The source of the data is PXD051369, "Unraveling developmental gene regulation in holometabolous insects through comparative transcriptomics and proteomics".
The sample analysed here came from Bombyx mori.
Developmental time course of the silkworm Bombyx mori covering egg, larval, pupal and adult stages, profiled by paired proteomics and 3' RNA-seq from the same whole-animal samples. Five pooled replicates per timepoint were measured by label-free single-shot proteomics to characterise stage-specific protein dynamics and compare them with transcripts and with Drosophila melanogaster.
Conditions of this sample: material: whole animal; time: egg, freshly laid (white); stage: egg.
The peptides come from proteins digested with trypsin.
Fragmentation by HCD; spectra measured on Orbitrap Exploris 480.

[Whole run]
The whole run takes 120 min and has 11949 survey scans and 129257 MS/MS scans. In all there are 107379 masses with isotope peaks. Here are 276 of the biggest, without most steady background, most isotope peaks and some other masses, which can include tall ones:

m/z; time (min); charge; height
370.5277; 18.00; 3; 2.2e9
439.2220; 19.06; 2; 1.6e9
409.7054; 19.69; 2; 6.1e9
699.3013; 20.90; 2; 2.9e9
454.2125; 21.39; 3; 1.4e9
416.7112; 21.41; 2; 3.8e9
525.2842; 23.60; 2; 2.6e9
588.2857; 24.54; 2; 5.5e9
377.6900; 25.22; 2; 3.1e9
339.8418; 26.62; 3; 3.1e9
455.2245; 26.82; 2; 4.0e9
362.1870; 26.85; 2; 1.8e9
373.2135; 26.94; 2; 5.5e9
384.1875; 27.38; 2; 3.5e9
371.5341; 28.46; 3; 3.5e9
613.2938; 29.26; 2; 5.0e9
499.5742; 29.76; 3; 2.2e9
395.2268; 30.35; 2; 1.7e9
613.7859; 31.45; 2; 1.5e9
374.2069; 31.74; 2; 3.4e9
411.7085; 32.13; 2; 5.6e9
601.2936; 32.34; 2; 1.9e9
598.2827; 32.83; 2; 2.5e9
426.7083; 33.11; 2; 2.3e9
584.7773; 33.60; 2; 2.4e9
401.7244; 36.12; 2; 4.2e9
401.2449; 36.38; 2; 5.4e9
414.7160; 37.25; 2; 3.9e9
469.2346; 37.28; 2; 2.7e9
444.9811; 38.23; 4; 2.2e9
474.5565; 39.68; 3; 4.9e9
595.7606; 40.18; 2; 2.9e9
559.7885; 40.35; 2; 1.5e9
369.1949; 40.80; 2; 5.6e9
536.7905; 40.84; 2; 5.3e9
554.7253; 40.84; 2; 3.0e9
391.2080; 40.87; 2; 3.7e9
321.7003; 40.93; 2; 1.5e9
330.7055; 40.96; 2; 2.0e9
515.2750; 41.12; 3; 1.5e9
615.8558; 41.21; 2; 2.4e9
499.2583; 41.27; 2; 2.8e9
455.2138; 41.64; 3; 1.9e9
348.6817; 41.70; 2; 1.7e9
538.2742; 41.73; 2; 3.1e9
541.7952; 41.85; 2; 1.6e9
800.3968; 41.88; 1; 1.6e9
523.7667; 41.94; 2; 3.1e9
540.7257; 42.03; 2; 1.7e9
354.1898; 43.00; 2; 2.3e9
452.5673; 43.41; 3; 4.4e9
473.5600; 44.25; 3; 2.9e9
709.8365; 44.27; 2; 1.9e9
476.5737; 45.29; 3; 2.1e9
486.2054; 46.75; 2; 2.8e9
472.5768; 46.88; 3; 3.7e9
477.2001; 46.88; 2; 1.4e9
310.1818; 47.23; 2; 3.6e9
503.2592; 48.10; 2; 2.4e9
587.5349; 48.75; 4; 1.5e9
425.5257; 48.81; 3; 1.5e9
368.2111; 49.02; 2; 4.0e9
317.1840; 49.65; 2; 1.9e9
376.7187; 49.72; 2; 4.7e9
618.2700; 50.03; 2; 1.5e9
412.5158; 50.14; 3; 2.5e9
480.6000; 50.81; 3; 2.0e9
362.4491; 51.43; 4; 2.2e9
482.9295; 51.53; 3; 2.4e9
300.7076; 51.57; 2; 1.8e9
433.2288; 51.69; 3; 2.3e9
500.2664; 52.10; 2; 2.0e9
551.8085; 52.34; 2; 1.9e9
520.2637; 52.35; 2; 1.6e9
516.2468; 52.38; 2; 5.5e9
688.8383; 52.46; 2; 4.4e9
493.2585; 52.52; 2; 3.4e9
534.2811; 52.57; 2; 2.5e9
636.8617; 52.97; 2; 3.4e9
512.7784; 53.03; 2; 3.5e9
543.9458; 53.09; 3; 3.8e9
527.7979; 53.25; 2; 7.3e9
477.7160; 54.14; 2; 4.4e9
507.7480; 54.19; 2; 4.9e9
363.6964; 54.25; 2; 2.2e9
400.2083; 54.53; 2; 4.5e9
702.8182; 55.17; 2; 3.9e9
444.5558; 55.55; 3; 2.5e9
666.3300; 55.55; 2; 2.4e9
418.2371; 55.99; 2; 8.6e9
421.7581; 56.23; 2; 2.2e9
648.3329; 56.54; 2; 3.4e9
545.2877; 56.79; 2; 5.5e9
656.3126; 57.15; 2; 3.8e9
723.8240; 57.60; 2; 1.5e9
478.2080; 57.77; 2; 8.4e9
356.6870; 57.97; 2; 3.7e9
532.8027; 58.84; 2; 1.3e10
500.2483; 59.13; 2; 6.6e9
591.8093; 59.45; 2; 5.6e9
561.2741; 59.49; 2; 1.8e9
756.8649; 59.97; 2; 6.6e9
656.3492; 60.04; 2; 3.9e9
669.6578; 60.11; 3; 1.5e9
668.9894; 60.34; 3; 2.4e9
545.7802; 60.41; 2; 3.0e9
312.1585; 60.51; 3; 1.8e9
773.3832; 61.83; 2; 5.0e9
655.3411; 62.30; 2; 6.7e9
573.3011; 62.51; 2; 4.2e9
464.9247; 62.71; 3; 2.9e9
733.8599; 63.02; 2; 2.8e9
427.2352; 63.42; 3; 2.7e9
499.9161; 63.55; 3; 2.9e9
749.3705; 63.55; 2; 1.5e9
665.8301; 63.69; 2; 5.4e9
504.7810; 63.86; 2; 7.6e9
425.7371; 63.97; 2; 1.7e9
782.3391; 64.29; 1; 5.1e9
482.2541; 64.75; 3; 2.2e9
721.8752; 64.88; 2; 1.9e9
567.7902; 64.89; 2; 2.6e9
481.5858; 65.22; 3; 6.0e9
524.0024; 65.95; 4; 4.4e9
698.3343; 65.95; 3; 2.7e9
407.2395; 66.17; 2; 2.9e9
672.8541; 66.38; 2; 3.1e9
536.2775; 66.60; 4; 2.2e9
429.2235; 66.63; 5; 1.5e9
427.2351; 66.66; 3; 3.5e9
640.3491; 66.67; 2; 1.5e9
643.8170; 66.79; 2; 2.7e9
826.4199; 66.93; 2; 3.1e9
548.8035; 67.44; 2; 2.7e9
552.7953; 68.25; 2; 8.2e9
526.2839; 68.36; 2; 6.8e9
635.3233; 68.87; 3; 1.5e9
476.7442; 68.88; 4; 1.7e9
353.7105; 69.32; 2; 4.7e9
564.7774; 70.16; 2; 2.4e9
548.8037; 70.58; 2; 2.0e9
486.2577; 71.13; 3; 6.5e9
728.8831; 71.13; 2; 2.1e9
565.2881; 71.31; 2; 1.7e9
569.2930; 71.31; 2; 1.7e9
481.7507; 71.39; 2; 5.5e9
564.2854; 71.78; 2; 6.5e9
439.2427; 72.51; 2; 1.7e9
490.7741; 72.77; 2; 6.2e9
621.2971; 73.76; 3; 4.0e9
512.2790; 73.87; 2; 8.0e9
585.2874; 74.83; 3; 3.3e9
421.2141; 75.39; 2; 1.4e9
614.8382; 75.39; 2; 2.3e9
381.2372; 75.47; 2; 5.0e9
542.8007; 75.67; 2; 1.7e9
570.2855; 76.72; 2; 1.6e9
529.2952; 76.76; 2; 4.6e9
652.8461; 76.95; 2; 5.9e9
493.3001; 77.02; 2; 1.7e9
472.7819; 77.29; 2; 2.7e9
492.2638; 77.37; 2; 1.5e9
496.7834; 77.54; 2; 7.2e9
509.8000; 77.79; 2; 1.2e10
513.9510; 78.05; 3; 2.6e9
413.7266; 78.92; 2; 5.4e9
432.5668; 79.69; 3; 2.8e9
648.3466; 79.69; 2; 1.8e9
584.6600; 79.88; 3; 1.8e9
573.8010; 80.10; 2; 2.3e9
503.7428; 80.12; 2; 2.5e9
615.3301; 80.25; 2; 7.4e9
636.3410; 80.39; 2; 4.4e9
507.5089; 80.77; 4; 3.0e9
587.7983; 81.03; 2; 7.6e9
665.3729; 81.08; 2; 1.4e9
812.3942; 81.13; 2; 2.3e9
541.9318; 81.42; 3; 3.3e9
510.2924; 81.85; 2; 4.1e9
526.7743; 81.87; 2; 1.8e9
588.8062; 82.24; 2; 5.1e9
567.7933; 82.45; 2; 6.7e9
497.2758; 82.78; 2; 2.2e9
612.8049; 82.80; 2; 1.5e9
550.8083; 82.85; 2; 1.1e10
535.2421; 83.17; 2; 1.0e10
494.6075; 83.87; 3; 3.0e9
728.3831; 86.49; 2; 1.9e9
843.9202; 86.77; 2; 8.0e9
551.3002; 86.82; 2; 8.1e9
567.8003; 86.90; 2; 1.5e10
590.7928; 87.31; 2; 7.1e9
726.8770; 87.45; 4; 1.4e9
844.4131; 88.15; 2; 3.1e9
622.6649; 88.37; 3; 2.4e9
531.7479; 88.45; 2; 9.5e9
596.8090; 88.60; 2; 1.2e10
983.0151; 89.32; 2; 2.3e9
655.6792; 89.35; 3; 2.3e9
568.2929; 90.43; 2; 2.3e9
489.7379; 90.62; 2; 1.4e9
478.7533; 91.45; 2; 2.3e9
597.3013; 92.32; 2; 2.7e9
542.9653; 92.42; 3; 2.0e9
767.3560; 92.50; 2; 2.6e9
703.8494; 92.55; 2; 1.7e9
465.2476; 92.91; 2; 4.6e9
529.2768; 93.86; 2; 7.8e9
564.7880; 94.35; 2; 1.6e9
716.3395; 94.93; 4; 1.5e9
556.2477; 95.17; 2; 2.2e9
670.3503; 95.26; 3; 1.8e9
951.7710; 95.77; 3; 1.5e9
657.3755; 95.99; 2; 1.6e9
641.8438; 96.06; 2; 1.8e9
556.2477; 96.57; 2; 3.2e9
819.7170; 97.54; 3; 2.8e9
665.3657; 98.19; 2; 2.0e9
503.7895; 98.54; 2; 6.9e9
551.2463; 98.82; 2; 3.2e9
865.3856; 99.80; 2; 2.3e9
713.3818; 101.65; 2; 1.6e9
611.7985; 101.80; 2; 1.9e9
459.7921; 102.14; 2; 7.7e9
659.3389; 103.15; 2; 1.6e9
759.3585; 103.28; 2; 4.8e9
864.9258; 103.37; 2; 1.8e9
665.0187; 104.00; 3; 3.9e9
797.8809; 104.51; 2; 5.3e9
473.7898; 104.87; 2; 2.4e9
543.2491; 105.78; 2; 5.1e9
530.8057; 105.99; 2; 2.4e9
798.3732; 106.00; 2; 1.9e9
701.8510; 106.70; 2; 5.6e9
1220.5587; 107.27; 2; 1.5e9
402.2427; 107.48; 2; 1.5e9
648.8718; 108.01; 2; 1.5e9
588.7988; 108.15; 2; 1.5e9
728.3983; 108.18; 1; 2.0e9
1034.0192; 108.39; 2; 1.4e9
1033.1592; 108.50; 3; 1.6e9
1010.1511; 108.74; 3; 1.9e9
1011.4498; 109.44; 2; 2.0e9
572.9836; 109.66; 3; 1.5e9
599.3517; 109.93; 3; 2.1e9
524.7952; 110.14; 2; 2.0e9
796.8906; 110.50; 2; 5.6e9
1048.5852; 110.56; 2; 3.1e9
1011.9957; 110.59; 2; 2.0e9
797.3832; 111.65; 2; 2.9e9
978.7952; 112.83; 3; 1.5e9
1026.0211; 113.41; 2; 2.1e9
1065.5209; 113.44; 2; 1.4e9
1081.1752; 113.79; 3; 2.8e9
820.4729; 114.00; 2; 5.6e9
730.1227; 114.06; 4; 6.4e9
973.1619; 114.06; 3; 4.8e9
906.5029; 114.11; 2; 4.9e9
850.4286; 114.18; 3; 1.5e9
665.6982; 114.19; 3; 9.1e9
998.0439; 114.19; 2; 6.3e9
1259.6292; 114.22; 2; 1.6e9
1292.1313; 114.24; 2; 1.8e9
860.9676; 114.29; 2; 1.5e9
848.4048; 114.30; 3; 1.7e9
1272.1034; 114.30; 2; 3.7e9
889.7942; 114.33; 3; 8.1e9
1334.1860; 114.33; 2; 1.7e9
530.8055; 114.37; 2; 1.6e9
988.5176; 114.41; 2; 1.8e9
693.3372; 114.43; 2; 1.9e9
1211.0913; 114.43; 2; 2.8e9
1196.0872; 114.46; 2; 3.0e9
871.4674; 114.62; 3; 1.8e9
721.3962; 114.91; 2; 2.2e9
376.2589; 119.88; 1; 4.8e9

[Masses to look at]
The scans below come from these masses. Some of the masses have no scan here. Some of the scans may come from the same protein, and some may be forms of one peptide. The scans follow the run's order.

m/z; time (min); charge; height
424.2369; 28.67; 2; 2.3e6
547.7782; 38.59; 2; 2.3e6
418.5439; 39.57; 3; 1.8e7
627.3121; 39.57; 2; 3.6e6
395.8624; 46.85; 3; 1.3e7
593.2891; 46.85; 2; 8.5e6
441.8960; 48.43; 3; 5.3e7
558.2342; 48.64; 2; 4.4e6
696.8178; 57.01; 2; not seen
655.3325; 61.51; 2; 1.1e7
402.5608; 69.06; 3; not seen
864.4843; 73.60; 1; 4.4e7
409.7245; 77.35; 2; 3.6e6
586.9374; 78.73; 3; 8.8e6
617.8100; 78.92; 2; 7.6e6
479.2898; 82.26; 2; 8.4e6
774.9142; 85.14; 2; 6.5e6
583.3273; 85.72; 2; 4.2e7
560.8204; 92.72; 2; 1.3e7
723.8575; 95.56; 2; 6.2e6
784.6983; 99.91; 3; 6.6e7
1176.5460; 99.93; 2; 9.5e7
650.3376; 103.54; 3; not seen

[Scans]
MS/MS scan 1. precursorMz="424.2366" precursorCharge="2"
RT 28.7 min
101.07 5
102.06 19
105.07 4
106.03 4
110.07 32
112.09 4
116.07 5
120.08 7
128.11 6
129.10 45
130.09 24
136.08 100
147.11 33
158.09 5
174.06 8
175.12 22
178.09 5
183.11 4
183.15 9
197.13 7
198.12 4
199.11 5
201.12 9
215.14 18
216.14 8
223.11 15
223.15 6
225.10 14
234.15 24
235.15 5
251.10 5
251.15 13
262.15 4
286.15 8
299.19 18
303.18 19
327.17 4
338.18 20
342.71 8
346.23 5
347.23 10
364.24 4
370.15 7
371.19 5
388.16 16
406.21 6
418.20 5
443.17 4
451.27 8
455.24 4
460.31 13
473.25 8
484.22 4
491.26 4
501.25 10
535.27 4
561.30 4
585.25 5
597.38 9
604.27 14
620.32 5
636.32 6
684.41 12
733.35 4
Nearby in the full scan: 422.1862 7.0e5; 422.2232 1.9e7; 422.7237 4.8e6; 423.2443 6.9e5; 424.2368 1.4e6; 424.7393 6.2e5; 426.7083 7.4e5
Explained peaks: 136.08 Imm-Y, 129.10 y1-18, 147.11 y1, 110.07 Imm-H, 234.15 y2, 130.09 y1-17, 338.18 internal SHL, 299.19 y5^2, 388.16 b3, 223.11 a2, 225.10 internal SH, 251.15 internal HL, 460.31 y4, 684.41 y6, 347.23 y3, 501.25 b4, 597.38 y5, 201.12 internal IS, 451.27 internal SHLI, 342.71 y6^2, 473.25 a4, 216.14 y2-18, 370.15 b3-18, 223.15 internal HL-28, 251.10 b2, 364.24 internal HLI, 183.11 internal IS-18
Ranking:
* YSHLISK (99%)
Protein: acid phosphatase (A0A8R2QTC4)

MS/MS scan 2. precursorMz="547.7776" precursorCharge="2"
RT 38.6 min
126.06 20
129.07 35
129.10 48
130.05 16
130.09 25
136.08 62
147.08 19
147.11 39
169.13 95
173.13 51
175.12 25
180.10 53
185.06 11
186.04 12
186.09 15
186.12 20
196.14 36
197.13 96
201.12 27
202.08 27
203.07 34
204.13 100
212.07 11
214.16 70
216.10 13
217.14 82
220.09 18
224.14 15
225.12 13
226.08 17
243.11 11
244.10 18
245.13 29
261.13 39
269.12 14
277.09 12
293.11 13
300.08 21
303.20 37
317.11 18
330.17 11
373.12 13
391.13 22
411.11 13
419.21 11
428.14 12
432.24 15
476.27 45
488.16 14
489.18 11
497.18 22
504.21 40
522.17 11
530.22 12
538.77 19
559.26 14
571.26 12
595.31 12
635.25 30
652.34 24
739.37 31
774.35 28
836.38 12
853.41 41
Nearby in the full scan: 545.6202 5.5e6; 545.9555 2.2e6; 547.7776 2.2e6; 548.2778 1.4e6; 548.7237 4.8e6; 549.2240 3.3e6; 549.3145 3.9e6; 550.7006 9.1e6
Explained peaks: 204.13 y2, 214.16 a2, 136.08 Imm-Y, 129.10 y1-18, 853.41 y8, 147.11 y1, 303.20 y3, 739.37 y7, 774.35 b7-18, 130.09 y1-17, 652.34 y6, 186.12 y2-18, 538.77 prec-18^2, 224.14 b2-18, 432.24 y4, 225.12 b2-17, 836.38 y8-17, 595.31 y5
Ranking:
* QINSGYEVGK (99%)
Protein: acid phosphatase (A0A8R2R1M9)

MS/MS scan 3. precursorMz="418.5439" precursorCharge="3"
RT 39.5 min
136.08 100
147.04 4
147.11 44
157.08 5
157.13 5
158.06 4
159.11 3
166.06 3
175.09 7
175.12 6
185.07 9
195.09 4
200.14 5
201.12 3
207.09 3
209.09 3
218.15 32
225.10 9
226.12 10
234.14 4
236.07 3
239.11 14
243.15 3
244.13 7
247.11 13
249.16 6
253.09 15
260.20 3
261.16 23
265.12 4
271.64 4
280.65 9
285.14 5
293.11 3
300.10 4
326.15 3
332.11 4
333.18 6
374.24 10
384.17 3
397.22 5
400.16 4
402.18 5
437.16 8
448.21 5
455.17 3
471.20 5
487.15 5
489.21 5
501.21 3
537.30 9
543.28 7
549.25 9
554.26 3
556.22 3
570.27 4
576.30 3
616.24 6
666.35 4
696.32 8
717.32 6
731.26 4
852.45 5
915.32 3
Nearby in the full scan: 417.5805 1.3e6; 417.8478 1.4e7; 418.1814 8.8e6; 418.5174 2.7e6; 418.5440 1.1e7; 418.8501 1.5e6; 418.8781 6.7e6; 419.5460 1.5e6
Explained peaks: 136.08 Imm-Y, 147.11 y1, 261.16 y2, 239.11 internal TH, 247.11 b2-18, 374.24 y3, 537.30 y4, 225.10 internal HS, 244.13 y2-17, 717.32 b6, 489.21 b4, 471.20 b4-18, 402.18 b3, 852.45 y7, 570.27 b5-18, 666.35 y5, 265.12 b2, 326.15 internal THS, 554.26 b9^2, 243.15 y2-18, 207.09 internal HS-18, 384.17 b3-18, 293.11 internal EY
Ranking:
* YTHSVEYLNK (99%)
Protein: acid phosphatase (A0A8R2QTC4)

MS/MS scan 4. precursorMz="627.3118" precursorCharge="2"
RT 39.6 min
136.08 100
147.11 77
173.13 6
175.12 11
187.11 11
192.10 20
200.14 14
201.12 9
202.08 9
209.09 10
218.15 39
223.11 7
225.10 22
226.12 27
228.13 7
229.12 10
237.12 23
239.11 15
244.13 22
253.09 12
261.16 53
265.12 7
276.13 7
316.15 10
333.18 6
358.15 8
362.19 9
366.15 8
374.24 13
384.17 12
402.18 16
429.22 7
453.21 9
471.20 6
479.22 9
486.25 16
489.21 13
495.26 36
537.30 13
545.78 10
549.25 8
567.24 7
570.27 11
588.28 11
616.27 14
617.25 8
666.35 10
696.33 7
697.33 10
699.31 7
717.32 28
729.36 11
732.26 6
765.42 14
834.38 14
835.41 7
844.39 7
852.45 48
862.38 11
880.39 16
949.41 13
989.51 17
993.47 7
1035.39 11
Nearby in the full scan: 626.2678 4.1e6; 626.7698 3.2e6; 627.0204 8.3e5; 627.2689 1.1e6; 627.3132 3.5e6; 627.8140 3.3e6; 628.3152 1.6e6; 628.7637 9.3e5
Same neutral mass as scan 3, at another charge and at about the same time. Recurring here: that scan's b3, b4, b6, y1, y2, y3, y4 and y7.
Explained peaks: 136.08 Imm-Y, 147.11 y1, 261.16 y2, 852.45 y7, 495.26 y8^2, 717.32 b6, 237.12 a2, 225.10 internal HS, 244.13 y2-17, 989.51 y8, 880.39 b7, 402.18 b3, 486.25 y8-18^2, 239.11 internal TH, 200.14 internal LN-28, 765.42 y6, 374.24 y3, 537.30 y4, 489.21 b4, 384.17 b3-18, 588.28 b5, 187.11 internal SV, 570.27 b5-18, 862.38 b7-18, 545.78 y9^2, 229.12 internal VE, 316.15 internal SVE, 453.21 internal HSVE, 201.12 internal VE-28, 479.22 internal SVEY, 228.13 internal LN, 265.12 b2, 993.47 b8, 699.31 b6-18, 471.20 b4-18
Ranking:
* YTHSVEYLNK (99%)
Protein: acid phosphatase (A0A8R2QTC4)

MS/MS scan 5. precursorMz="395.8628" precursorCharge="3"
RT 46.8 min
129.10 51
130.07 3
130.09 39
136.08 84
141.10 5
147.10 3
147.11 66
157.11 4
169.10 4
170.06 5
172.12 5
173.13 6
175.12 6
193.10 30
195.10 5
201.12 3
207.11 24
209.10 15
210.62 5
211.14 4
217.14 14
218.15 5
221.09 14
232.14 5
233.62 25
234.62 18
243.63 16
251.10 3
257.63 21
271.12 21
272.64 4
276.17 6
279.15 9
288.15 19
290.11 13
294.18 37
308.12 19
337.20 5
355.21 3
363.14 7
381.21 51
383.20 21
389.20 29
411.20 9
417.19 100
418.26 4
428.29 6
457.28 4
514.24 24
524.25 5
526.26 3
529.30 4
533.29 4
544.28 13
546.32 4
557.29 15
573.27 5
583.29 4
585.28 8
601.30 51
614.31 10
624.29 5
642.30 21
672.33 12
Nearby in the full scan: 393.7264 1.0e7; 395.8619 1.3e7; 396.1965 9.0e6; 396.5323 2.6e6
Explained peaks: 417.19 b3, 136.08 Imm-Y, 147.11 y1, 601.30 y5, 129.10 y1-18, 381.21 y3, 130.09 y1-17, 294.18 y2, 193.10 internal GY-28, 389.20 a3, 514.24 b4, 642.30 b6, 383.20 internal REP, 271.12 b2-17, 257.63 b4^2, 288.15 b2, 308.12 internal GYS, 209.10 b3^2, 557.29 a5, 221.09 internal GY, 544.28 y4, 290.11 internal GYS-18, 672.33 y6, 614.31 a6, 585.28 b5, 276.17 y2-18, 624.29 b6-18, 141.10 internal PA-28, 272.64 y4^2, 169.10 internal PA, 583.29 y5-18, 251.10 internal YS
Ranking:
* MREPAGYSFK (99%)
Protein: acid phosphatase (A0A8R2QTC4)

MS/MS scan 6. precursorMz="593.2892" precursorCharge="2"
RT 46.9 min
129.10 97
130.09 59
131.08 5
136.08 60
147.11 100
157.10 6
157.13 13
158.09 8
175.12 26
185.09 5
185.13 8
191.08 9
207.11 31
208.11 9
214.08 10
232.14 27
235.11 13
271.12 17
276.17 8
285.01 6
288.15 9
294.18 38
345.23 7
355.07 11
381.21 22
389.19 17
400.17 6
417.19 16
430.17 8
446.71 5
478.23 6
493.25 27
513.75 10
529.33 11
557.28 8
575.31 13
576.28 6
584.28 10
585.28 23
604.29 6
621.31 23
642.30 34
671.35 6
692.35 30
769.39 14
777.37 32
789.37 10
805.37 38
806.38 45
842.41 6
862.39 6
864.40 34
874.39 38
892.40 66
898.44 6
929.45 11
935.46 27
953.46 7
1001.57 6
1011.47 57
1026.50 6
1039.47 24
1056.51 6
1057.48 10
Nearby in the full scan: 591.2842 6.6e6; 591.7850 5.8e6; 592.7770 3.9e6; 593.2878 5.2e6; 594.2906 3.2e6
The same neutral mass as scan 5, at another charge and at about the same time. Shared peaks include scan 5's b2, b3, b5, b6, y1, y2 and y3.
Explained peaks: 147.11 y1, 129.10 y1-18, 892.40 b8, 136.08 Imm-Y, 130.09 y1-17, 1011.47 a9, 805.37 b7, 874.39 b8-18, 294.18 y2, 864.40 a8, 642.30 b6, 777.37 a7, 207.11 internal SF-28, 1039.47 b9, 585.28 b5, 381.21 y3, 271.12 b2-17, 417.19 b3, 769.39 y7, 235.11 internal SF, 584.28 prec-18^2, 288.15 b2, 276.17 y2-18, 557.28 a5, 400.17 b3-17, 446.71 b8^2
Ranking:
* MREPAGYSFK (99%)
Protein: acid phosphatase (A0A8R2QTC4)

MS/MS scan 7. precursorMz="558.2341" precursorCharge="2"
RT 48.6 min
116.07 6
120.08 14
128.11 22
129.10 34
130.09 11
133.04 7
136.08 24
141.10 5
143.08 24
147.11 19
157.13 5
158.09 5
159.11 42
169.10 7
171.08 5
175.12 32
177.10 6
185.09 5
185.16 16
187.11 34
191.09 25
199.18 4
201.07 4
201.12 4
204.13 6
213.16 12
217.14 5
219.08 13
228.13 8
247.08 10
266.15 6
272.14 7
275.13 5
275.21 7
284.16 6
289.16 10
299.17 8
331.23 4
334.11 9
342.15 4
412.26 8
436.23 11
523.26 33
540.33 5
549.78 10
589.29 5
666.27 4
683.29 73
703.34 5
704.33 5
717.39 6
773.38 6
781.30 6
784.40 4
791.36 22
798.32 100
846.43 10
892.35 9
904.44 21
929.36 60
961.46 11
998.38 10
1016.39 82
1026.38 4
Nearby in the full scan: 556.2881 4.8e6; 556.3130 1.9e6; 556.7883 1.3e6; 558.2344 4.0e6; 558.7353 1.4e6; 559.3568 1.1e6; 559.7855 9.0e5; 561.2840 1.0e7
Explained peaks: 798.32 y6, 1016.39 y8, 683.29 y5, 929.36 y7, 159.11 a2, 187.11 b2, 523.26 y4, 175.12 y1, 191.09 internal SM-28, 120.08 Imm-F, 219.08 internal SM, 436.23 y3, 998.38 y8-18, 247.08 internal MD, 289.16 y2, 334.11 internal SMD, 133.04 Imm-C(cam), 272.14 y2-17, 169.10 b2-18, 781.30 y6-17, 158.09 y1-17, 201.07 internal SM-18, 342.15 y5^2, 666.27 y5-17
Ranking:
* VSMDC[Carbamidomethyl]SFNR (99%)
Protein: acid phosphatase (A0A8R2QTC4)

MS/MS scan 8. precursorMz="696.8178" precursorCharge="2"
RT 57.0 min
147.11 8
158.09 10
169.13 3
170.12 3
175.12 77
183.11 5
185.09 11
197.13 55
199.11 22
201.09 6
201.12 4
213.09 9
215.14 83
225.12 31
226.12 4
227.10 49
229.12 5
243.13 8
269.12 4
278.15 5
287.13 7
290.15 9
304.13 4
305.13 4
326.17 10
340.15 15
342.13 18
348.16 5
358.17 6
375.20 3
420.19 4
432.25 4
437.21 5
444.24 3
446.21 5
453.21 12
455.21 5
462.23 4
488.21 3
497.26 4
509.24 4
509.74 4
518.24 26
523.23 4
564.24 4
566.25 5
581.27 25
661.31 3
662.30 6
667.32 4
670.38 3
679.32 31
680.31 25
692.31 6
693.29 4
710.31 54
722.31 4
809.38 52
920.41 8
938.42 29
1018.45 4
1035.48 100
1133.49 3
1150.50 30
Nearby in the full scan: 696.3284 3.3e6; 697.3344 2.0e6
Explained peaks: 1035.48 y8, 215.14 a2, 175.12 y1, 710.31 y5, 809.38 y6, 227.10 internal PE, 225.12 b2-18, 1150.50 y9, 938.42 y7, 518.24 y8^2, 581.27 y4, 199.11 internal PE-28, 342.13 internal DPE, 340.15 b3-18, 453.21 y3, 185.09 internal DP-28, 326.17 internal IDP, 158.09 y1-17, 213.09 internal DP, 290.15 y2, 243.13 b2, 920.41 y7-18, 692.31 y5-18, 437.21 b4-18, 229.12 internal ID, 455.21 b4, 566.25 b5-18, 1018.45 y8-17, 201.12 internal ID-28, 509.74 y8-18^2 isotope, 564.24 y4-17, 509.24 y8-18^2
Ranking:
* EIDPEVEQYDR (99%)
Protein: acid phosphatase (A0A8R2QTC4)

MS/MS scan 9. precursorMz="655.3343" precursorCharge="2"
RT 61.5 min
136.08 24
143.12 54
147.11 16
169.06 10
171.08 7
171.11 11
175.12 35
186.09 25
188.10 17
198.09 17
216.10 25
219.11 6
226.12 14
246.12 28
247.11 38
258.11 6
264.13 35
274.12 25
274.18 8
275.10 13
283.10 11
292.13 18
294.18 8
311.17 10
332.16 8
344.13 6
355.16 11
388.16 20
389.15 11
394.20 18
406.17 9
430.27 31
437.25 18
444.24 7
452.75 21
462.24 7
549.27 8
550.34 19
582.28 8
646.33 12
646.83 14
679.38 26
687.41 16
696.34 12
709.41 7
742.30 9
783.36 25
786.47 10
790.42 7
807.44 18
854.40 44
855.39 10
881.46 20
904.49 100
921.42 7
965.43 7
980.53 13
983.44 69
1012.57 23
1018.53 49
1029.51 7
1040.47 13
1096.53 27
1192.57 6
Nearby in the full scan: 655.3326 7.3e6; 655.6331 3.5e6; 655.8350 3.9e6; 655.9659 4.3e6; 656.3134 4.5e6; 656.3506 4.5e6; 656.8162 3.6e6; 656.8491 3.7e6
Explained peaks: 904.49 y7, 1018.53 y8, 175.12 y1, 264.13 a2, 679.38 y5, 274.12 b2-18, 136.08 Imm-Y, 452.75 y7^2, 388.16 b3-18, 550.34 y4, 292.13 b2, 437.25 y3, 807.44 y6, 226.12 internal PQ, 646.83 prec-18^2 isotope, 275.10 b2-17, 646.33 prec-18^2, 355.16 internal PQE, 389.15 b3-17, 406.17 b3, 274.18 y2, 444.24 y7-17^2, 790.42 y6-17, 258.11 internal QE
Ranking:
* QYNPQEIYVR (90%)
Protein: acid phosphatase (A0A8R2QTC4)
Likely co-fragmented peptide: GLQETVC[Carbamidomethyl]HGQLC[Carbamidomethyl]C[Carbamidomethyl]QFK, charge 3, m/z 655.63; its peaks: 147.11 y1, 171.11 b2, 294.18 y2, 742.30 y5, 855.39 y6, 983.44 y7, 1040.47 y8

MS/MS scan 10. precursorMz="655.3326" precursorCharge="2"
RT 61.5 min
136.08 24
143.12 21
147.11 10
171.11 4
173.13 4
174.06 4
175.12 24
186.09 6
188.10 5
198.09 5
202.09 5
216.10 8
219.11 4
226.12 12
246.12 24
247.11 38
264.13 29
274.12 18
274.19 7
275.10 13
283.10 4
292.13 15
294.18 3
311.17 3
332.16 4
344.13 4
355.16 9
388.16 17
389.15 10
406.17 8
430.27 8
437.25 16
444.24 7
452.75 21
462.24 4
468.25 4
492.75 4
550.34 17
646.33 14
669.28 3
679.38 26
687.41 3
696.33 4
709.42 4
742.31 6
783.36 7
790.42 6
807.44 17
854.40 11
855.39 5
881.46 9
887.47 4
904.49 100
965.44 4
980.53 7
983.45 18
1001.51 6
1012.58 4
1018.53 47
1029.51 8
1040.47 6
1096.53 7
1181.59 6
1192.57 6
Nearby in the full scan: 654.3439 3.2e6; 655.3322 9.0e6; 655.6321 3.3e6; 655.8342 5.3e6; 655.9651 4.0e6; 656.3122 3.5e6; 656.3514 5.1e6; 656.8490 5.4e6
Same precursor as scan 9 and at about the same time. Recurring here: scan 9's y2, y3, y4, y5, y6, y7, y7^2 and y8.
Explained peaks: 904.49 y7, 1018.53 y8, 264.13 a2, 679.38 y5, 136.08 Imm-Y, 175.12 y1, 452.75 y7^2, 274.12 b2-18, 550.34 y4, 388.16 b3-18, 807.44 y6, 437.25 y3, 292.13 b2, 646.33 prec-18^2, 275.10 b2-17, 226.12 internal PQ, 389.15 b3-17, 355.16 internal PQE, 406.17 b3, 274.19 y2, 444.24 y7-17^2, 790.42 y6-17, 1181.59 y9, 1001.51 y8-17, 855.39 b7-18, 887.47 y7-17, 468.25 internal PQEI
Ranking:
* QYNPQEIYVR (99%)
Protein: acid phosphatase (A0A8R2QTC4)
Likely co-fragmented peptide: NTIEASFSSAER, charge 2, m/z 656.31; its peaks: 216.10 b2, 696.33 y6, 783.36 y7, 854.40 y8, 983.45 y9, 1096.53 y10

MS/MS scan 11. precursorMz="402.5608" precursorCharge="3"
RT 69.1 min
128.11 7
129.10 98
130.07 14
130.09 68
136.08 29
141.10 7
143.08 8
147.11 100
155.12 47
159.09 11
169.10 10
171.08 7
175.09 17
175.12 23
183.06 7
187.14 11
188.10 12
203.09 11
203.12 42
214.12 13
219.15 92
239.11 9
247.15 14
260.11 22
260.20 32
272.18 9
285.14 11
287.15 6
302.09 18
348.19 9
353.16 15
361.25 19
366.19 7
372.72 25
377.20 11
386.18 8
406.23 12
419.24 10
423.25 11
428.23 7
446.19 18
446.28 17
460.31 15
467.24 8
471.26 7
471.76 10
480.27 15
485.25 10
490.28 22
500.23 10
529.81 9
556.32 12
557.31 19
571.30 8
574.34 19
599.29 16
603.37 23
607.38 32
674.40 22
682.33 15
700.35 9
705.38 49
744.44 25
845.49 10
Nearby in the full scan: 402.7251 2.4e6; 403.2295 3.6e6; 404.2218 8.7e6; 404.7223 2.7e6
Explained peaks: 147.11 y1, 129.10 y1-18, 219.15 a2, 130.09 y1-17, 260.20 y2, 607.38 y5, 372.72 y6^2, 744.44 y6, 361.25 y3, 599.29 b5, 353.16 internal NTH, 460.31 y4, 480.27 y8^2, 247.15 b2, 423.25 y7^2, 500.23 internal NTHF, 485.25 internal THFV, 845.49 y7, 471.76 y8-17^2, 529.81 y9^2, 348.19 internal FVT, 386.18 internal THF, 571.30 a5, 471.26 y8-18^2
Ranking:
* FVNTHFVTLK (99%)
Protein: acid phosphatase (A0A8R2QTC4)

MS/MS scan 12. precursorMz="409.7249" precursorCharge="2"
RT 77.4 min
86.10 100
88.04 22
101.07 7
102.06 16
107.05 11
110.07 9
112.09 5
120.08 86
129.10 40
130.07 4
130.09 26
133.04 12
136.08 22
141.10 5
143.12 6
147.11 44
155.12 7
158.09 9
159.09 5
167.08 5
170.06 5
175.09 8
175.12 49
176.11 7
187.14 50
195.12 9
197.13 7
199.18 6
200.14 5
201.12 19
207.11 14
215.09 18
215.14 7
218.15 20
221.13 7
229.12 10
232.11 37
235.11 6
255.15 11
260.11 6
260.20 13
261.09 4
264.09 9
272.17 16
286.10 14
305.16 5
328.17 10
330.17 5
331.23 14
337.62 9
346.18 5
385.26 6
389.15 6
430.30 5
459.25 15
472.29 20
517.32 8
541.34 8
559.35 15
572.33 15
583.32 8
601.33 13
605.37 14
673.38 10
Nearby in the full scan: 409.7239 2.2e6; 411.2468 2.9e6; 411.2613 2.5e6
Explained peaks: 86.10 Imm-L/I, 147.11 y1, 129.10 y1-18, 232.11 a2, 130.09 y1-17, 102.06 Imm-E, 559.35 y5, 260.20 y2, 133.04 a1, 541.34 y5-18, 389.15 b3, 260.11 b2, 430.30 y4
Ranking:
* C[Carbamidomethyl]VELGIK (95%)
Protein: Glutamyl-tRNA(Gln) amidotransferase subunit B, mitochondrial (693097, Q2F5Z7)

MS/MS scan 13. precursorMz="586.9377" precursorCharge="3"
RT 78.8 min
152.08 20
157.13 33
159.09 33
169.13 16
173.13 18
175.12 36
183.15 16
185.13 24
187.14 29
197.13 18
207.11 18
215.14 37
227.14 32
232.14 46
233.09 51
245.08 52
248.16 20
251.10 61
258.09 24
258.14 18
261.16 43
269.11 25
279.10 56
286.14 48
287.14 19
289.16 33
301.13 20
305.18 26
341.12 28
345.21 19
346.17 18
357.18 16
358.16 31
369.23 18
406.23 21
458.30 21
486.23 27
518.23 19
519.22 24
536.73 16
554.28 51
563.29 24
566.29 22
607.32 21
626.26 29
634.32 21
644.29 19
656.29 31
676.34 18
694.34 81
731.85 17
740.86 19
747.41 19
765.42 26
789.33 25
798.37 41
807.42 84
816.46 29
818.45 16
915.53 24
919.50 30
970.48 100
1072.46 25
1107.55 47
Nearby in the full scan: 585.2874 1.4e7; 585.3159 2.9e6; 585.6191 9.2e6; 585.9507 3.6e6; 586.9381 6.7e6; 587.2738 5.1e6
Explained peaks: 970.48 y9, 807.42 y8, 694.34 y7, 251.10 a2, 279.10 b2, 554.28 y10^2, 1107.55 y10, 798.37 y14^2, 358.16 internal DEL, 305.18 y3, 789.33 b6, 406.23 y4, 248.16 y2, 740.86 y13^2, 676.34 y12^2, 731.85 y13-18^2
Ranking:
* YDELMHYLSSNTGTK (99%)
Protein: acid phosphatase (A0A8R2QTC4)

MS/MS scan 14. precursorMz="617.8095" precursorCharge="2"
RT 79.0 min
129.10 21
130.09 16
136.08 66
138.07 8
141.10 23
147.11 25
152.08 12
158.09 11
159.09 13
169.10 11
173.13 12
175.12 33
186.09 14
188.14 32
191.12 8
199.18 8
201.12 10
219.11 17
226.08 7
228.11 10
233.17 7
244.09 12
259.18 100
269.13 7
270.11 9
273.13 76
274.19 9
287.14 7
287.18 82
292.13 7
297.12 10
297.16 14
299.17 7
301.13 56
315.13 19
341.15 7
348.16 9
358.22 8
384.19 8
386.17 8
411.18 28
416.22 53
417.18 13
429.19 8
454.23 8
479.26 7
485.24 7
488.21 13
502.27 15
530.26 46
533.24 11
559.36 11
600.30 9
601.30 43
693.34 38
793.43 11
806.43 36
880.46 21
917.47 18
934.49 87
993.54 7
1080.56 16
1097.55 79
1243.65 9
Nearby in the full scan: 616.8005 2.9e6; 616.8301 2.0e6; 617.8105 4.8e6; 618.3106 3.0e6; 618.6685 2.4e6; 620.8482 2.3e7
Explained peaks: 934.49 y7, 1097.55 y8, 273.13 a2, 136.08 Imm-Y, 301.13 b2, 693.34 y5, 806.43 y6, 175.12 y1, 411.18 b3-18, 917.47 y7-17, 159.09 Imm-W, 158.09 y1-17, 429.19 b3, 299.17 internal QLG
Ranking:
* HYQLGQWFR (99%)
Protein: acid phosphatase (A0A8R2QTC4)

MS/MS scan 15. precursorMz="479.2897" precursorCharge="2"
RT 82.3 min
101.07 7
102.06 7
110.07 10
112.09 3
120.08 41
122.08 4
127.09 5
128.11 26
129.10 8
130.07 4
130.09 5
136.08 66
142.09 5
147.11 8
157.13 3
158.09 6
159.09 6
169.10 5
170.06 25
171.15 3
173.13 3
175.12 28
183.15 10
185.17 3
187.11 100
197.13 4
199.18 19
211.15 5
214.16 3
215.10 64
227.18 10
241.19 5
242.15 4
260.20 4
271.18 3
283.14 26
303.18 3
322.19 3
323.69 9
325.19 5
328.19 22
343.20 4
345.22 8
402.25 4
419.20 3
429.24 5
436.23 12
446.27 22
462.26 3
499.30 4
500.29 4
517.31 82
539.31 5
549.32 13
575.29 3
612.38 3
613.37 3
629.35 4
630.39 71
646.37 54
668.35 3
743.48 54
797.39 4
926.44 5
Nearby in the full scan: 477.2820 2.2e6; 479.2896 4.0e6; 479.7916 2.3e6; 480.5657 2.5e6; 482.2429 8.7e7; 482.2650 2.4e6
Explained peaks: 187.11 a2, 517.31 y5, 630.39 y6, 215.10 b2, 743.48 y7, 175.12 y1, 446.27 y4, 328.19 b3, 199.18 internal LL-28, 227.18 internal LL, 345.22 y3, 158.09 y1-17, 429.24 y4-17, 500.29 y5-17, 499.30 y5-18, 343.20 internal LATG, 612.38 y6-18, 271.18 y2-17, 112.09 Imm-R-17, 613.37 y6-17
Ranking:
* DVLLATGLR (99%)
Protein: Signal recognition particle 19 kDa protein (Q1HQ41)

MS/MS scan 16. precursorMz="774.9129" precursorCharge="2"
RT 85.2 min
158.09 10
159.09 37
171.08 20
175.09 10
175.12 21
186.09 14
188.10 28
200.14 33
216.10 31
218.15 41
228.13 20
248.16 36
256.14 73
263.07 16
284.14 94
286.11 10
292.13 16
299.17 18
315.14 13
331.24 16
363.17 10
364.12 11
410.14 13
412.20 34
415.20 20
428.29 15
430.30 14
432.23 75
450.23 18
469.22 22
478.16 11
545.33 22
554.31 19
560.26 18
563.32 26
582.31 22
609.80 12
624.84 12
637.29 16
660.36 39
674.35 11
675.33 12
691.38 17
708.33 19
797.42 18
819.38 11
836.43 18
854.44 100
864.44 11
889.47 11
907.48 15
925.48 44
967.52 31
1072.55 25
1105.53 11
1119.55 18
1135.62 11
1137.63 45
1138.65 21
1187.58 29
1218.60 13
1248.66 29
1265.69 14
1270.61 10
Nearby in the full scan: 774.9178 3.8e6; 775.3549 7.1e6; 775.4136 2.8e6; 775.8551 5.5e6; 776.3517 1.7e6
Explained peaks: none made
Ranking: unidentified

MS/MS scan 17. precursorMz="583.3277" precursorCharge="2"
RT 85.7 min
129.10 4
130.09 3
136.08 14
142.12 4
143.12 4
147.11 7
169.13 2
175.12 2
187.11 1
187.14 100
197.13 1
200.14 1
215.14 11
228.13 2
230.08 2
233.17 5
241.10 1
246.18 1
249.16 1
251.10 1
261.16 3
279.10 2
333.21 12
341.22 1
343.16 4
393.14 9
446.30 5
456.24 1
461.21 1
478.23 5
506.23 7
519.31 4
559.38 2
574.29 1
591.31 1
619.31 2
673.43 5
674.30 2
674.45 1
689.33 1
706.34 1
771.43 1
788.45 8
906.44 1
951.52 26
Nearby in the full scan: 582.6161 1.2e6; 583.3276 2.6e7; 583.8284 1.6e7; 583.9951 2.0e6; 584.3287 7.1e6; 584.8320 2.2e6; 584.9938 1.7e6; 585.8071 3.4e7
Explained peaks: 187.14 a2, 951.52 y8, 136.08 Imm-Y, 333.21 y3, 215.14 b2, 393.14 internal YDN, 788.45 y7, 506.23 internal IYDN, 147.11 y1, 446.30 y4, 673.43 y6, 129.10 y1-18, 343.16 internal DNL, 130.09 y1-17, 559.38 y5, 230.08 internal DN, 279.10 internal YD, 228.13 internal NL, 246.18 y2, 771.43 y7-17, 200.14 internal NL-28, 456.24 internal DNLI, 251.10 internal YD-28, 341.22 internal NLI, 187.11 internal SV, 197.13 b2-18
Ranking:
* TIYDNLISVK (99%)
Protein: acid phosphatase (A0A8R2QTC4)

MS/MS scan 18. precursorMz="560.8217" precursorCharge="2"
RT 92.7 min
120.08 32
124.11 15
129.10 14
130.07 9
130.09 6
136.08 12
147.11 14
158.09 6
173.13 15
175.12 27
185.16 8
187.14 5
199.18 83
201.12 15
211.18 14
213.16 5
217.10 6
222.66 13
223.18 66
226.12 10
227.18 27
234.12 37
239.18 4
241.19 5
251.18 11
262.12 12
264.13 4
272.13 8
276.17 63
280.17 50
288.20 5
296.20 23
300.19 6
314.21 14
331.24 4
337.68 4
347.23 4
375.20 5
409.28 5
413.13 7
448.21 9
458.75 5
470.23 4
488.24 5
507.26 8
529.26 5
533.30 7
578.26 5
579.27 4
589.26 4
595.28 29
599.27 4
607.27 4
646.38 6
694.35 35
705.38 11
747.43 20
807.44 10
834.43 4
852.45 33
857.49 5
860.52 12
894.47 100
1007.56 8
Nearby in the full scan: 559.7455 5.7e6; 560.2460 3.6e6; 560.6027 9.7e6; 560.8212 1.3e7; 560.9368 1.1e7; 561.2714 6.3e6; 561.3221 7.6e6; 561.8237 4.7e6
Explained peaks: 894.47 y8, 199.18 a2, 276.17 y2, 694.35 y6, 120.08 Imm-F, 595.28 y5, 227.18 b2, 175.12 y1, 296.20 b3-18, 173.13 internal IS-28, 201.12 internal IS, 314.21 b3, 807.44 y7, 448.21 y4, 185.16 internal IV-28, 1007.56 y9, 158.09 y1-17, 300.19 internal SIV, 578.26 y5-17, 213.16 internal IV, 409.28 b4-18
Ranking:
* IISIVFGDTR (99%)
Protein: acid phosphatase (A0A8R2R1M9)

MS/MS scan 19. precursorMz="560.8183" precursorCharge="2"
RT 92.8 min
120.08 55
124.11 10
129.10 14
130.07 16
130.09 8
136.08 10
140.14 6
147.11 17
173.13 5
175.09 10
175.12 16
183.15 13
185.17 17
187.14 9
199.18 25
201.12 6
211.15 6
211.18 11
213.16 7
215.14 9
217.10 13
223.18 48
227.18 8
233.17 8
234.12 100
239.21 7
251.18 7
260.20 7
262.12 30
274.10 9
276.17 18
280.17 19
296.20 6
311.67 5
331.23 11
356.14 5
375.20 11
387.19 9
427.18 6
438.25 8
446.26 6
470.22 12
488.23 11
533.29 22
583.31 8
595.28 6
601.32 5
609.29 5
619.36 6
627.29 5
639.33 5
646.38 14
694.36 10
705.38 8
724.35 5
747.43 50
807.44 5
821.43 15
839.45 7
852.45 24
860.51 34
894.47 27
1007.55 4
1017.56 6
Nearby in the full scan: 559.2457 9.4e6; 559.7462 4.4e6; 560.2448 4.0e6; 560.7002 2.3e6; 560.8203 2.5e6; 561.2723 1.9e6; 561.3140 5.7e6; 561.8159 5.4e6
The same precursor as scan 18 and at about the same time. Shared peaks include that scan's b2, y1, y2, y5, y6, y7, y8 and y9.
Explained peaks: 120.08 Imm-F, 894.47 y8, 199.18 a2, 276.17 y2, 175.12 y1, 694.36 y6, 227.18 b2, 296.20 b3-18, 595.28 y5, 807.44 y7, 1007.55 y9
Ranking:
* IISIVFGDTR (90%)
Protein: acid phosphatase (A0A8R2R1M9)

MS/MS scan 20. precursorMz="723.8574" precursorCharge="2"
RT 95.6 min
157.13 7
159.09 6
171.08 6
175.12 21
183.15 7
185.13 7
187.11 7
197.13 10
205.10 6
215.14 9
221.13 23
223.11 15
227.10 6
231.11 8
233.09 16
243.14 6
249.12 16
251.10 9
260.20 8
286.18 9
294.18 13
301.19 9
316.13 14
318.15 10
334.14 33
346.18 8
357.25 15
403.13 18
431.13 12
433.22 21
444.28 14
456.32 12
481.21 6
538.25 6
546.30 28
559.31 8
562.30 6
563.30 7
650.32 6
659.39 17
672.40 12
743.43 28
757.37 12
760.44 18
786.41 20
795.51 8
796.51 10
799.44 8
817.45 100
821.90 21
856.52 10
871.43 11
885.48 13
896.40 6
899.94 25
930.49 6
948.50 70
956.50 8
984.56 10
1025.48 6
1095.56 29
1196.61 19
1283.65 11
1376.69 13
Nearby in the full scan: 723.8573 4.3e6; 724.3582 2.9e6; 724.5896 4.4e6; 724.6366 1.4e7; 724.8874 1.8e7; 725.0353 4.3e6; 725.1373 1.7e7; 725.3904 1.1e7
Explained peaks: 817.45 y8, 948.50 y9, 334.14 b3-18, 1095.56 y10, 546.30 y5, 221.13 internal TF-28, 433.22 y4, 175.12 y1, 1196.61 y11, 760.44 y7, 659.39 y6, 249.12 internal TF, 233.09 b2-18, 223.11 a2, 1283.65 y12, 197.13 internal TI-18, 215.14 internal TI, 799.44 y8-18, 346.18 y3, 231.11 internal TF-18, 481.21 b4-18, 930.49 y9-18
Ranking:
* YSTFMGTILSGNR (99%)
Protein: acid phosphatase (A0A8R2R1M9)
Likely co-fragmented peptide: RTQLTGEVVYNDHEVGLQIALDSPIK, charge 4, m/z 724.63; its peaks: 260.20 y2, 357.25 y3, 444.28 y4, 672.40 y6, 743.43 y7, 786.41 b7, 856.52 y8, 885.48 b8, 1376.69 b12

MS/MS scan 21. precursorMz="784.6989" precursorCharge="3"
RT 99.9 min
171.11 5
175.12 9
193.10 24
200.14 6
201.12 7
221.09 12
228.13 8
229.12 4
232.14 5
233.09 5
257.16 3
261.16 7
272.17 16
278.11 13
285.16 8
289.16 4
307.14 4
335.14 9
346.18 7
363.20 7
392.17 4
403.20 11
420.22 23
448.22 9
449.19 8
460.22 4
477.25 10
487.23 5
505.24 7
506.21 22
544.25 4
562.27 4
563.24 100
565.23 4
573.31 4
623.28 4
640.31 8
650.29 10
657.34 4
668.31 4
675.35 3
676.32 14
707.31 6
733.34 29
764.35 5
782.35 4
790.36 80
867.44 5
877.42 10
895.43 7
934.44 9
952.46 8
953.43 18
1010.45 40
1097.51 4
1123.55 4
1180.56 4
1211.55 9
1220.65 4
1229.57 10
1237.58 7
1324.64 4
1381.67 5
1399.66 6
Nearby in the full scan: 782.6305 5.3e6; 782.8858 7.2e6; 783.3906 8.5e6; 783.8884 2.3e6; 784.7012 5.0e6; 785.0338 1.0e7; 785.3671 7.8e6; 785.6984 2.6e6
Explained peaks: 563.24 y6, 790.36 y9, 1010.45 y11, 733.34 y8, 193.10 a2, 420.22 a5, 506.21 y5, 953.43 y10, 676.32 y7, 278.11 b3, 221.09 b2, 650.29 b7-18, 1229.57 b14, 477.25 a6, 877.42 b10-18, 448.22 b5, 335.14 b4, 175.12 y1, 1211.55 b14-18, 934.44 b11-18, 228.13 internal GGL, 449.19 y4, 285.16 internal GGLG, 952.46 b11, 640.31 a7, 1237.58 y14, 505.24 b6, 895.43 b10, 707.31 b8-18, 1399.66 b16, 487.23 b6-18, 1381.67 b16-18, 764.35 b9-18, 171.11 internal GL, 232.14 y2, 867.44 a10, 668.31 b7, 307.14 a4, 1180.56 y13, 1324.64 b15-18, 1097.51 b12-18, 782.35 b9, 562.27 y12^2
Ranking:
* GYGGLGYGGLGYGGLGYGGLGGGC[Carbamidomethyl]GR (99%)
Protein: Chorion class B protein B.L1 (P05685)

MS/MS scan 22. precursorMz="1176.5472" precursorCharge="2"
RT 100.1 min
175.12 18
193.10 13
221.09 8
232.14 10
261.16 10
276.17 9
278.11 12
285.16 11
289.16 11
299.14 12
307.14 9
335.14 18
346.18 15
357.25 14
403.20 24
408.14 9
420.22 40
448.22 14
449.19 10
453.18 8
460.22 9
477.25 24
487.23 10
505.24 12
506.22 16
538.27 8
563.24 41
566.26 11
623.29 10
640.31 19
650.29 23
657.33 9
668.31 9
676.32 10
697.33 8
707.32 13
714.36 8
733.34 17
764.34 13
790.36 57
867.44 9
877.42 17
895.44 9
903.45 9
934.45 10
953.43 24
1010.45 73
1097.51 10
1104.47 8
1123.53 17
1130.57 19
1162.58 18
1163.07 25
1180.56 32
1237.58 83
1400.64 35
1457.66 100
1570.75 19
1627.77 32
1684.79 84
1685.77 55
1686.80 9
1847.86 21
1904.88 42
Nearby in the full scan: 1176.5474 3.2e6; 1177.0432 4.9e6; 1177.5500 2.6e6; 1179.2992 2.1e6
Same neutral mass as scan 21, in a different charge state and at about the same time. Recurring here: that scan's y6, y7, y8, y9, y10, y11, y13 and y14.
Explained peaks: 1457.66 y16, 1684.79 y19, 1237.58 y14, 1010.45 y11, 790.36 y9, 1904.88 y21, 563.24 y6, 420.22 a5, 1400.64 y15, 1180.56 y13, 1627.77 y18, 477.25 a6, 953.43 y10, 650.29 b7-18, 1847.86 y20, 1570.75 y17, 335.14 b4, 175.12 y1, 877.42 b10-18, 1123.53 y12, 733.34 y8, 506.22 y5, 448.22 b5, 764.34 b9-18, 193.10 a2, 707.32 b8-18, 505.24 b6, 278.11 b3, 285.16 internal GGLG, 934.45 b11-18, 449.19 y4, 676.32 y7, 487.23 b6-18, 1097.51 b12-18, 232.14 y2, 307.14 a4, 867.44 a10, 895.44 b10, 221.09 b2
Ranking:
* GYGGLGYGGLGYGGLGYGGLGGGC[Carbamidomethyl]GR (99%)
Protein: Chorion class B protein B.L1 (P05685)

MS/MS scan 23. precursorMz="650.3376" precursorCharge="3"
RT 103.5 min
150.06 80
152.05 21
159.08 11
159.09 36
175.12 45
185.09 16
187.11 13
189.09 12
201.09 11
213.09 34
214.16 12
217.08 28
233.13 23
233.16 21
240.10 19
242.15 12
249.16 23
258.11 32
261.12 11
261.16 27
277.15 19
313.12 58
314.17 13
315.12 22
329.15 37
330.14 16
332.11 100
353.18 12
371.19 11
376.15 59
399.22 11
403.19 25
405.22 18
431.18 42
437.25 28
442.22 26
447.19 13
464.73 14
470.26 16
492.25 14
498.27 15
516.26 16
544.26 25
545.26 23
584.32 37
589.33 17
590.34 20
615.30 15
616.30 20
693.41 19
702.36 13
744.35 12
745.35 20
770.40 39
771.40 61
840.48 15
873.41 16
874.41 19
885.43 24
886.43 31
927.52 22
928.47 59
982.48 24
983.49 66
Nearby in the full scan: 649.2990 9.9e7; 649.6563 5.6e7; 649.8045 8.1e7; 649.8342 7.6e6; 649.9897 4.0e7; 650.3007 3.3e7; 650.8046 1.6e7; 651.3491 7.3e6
Explained peaks: none made
Ranking: no reliable match

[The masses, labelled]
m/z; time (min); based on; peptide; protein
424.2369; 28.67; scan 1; YSHLISK; acid phosphatase (A0A8R2QTC4)
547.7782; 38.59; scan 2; QINSGYEVGK; acid phosphatase (A0A8R2R1M9)
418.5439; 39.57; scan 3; YTHSVEYLNK; acid phosphatase (A0A8R2QTC4)
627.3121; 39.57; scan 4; YTHSVEYLNK; acid phosphatase (A0A8R2QTC4)
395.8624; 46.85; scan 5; MREPAGYSFK; acid phosphatase (A0A8R2QTC4)
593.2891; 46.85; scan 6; MREPAGYSFK; acid phosphatase (A0A8R2QTC4)
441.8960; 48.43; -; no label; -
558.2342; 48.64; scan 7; VSMDC[Carbamidomethyl]SFNR; acid phosphatase (A0A8R2QTC4)
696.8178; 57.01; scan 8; EIDPEVEQYDR; acid phosphatase (A0A8R2QTC4)
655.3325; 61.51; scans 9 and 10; QYNPQEIYVR; acid phosphatase (A0A8R2QTC4)
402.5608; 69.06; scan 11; FVNTHFVTLK; acid phosphatase (A0A8R2QTC4)
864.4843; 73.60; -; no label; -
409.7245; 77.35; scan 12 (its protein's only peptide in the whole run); C[Carbamidomethyl]VELGIK; Glutamyl-tRNA(Gln) amidotransferase subunit B, mitochondrial (Q2F5Z7) (rests on one peptide)
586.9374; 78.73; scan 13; YDELMHYLSSNTGTK; acid phosphatase (A0A8R2QTC4)
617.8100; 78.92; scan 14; HYQLGQWFR; acid phosphatase (A0A8R2QTC4)
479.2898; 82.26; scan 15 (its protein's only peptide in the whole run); DVLLATGLR; Signal recognition particle 19 kDa protein (Q1HQ41) (rests on one peptide)
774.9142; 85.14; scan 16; no label; -
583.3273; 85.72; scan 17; TIYDNLISVK; acid phosphatase (A0A8R2QTC4)
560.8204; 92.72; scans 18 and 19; IISIVFGDTR; acid phosphatase (A0A8R2R1M9)
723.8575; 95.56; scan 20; YSTFMGTILSGNR; acid phosphatase (A0A8R2R1M9)
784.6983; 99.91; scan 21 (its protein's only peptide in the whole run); GYGGLGYGGLGYGGLGYGGLGGGC[Carbamidomethyl]GR; Chorion class B protein B.L1 (P05685) (rests on one peptide)
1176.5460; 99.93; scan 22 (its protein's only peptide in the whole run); GYGGLGYGGLGYGGLGYGGLGGGC[Carbamidomethyl]GR; Chorion class B protein B.L1 (P05685) (rests on one peptide)
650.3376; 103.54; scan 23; no label; -

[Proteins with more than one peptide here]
- Scans 1, 3, 4, 5, 6, 7, 8, 9, 10, 11, 13, 14 and 17: 10 peptides of acid phosphatase (A0A8R2QTC4). These scans cover residues 64-72, 75-91, 156-165, 169-183, 219-228, 348-357 and 399-428 of its 431 residues.
- Scans 2, 18, 19 and 20: 3 peptides of acid phosphatase (A0A8R2R1M9). These scans cover residues 72-81, 159-171 and 234-243 of its 380 residues.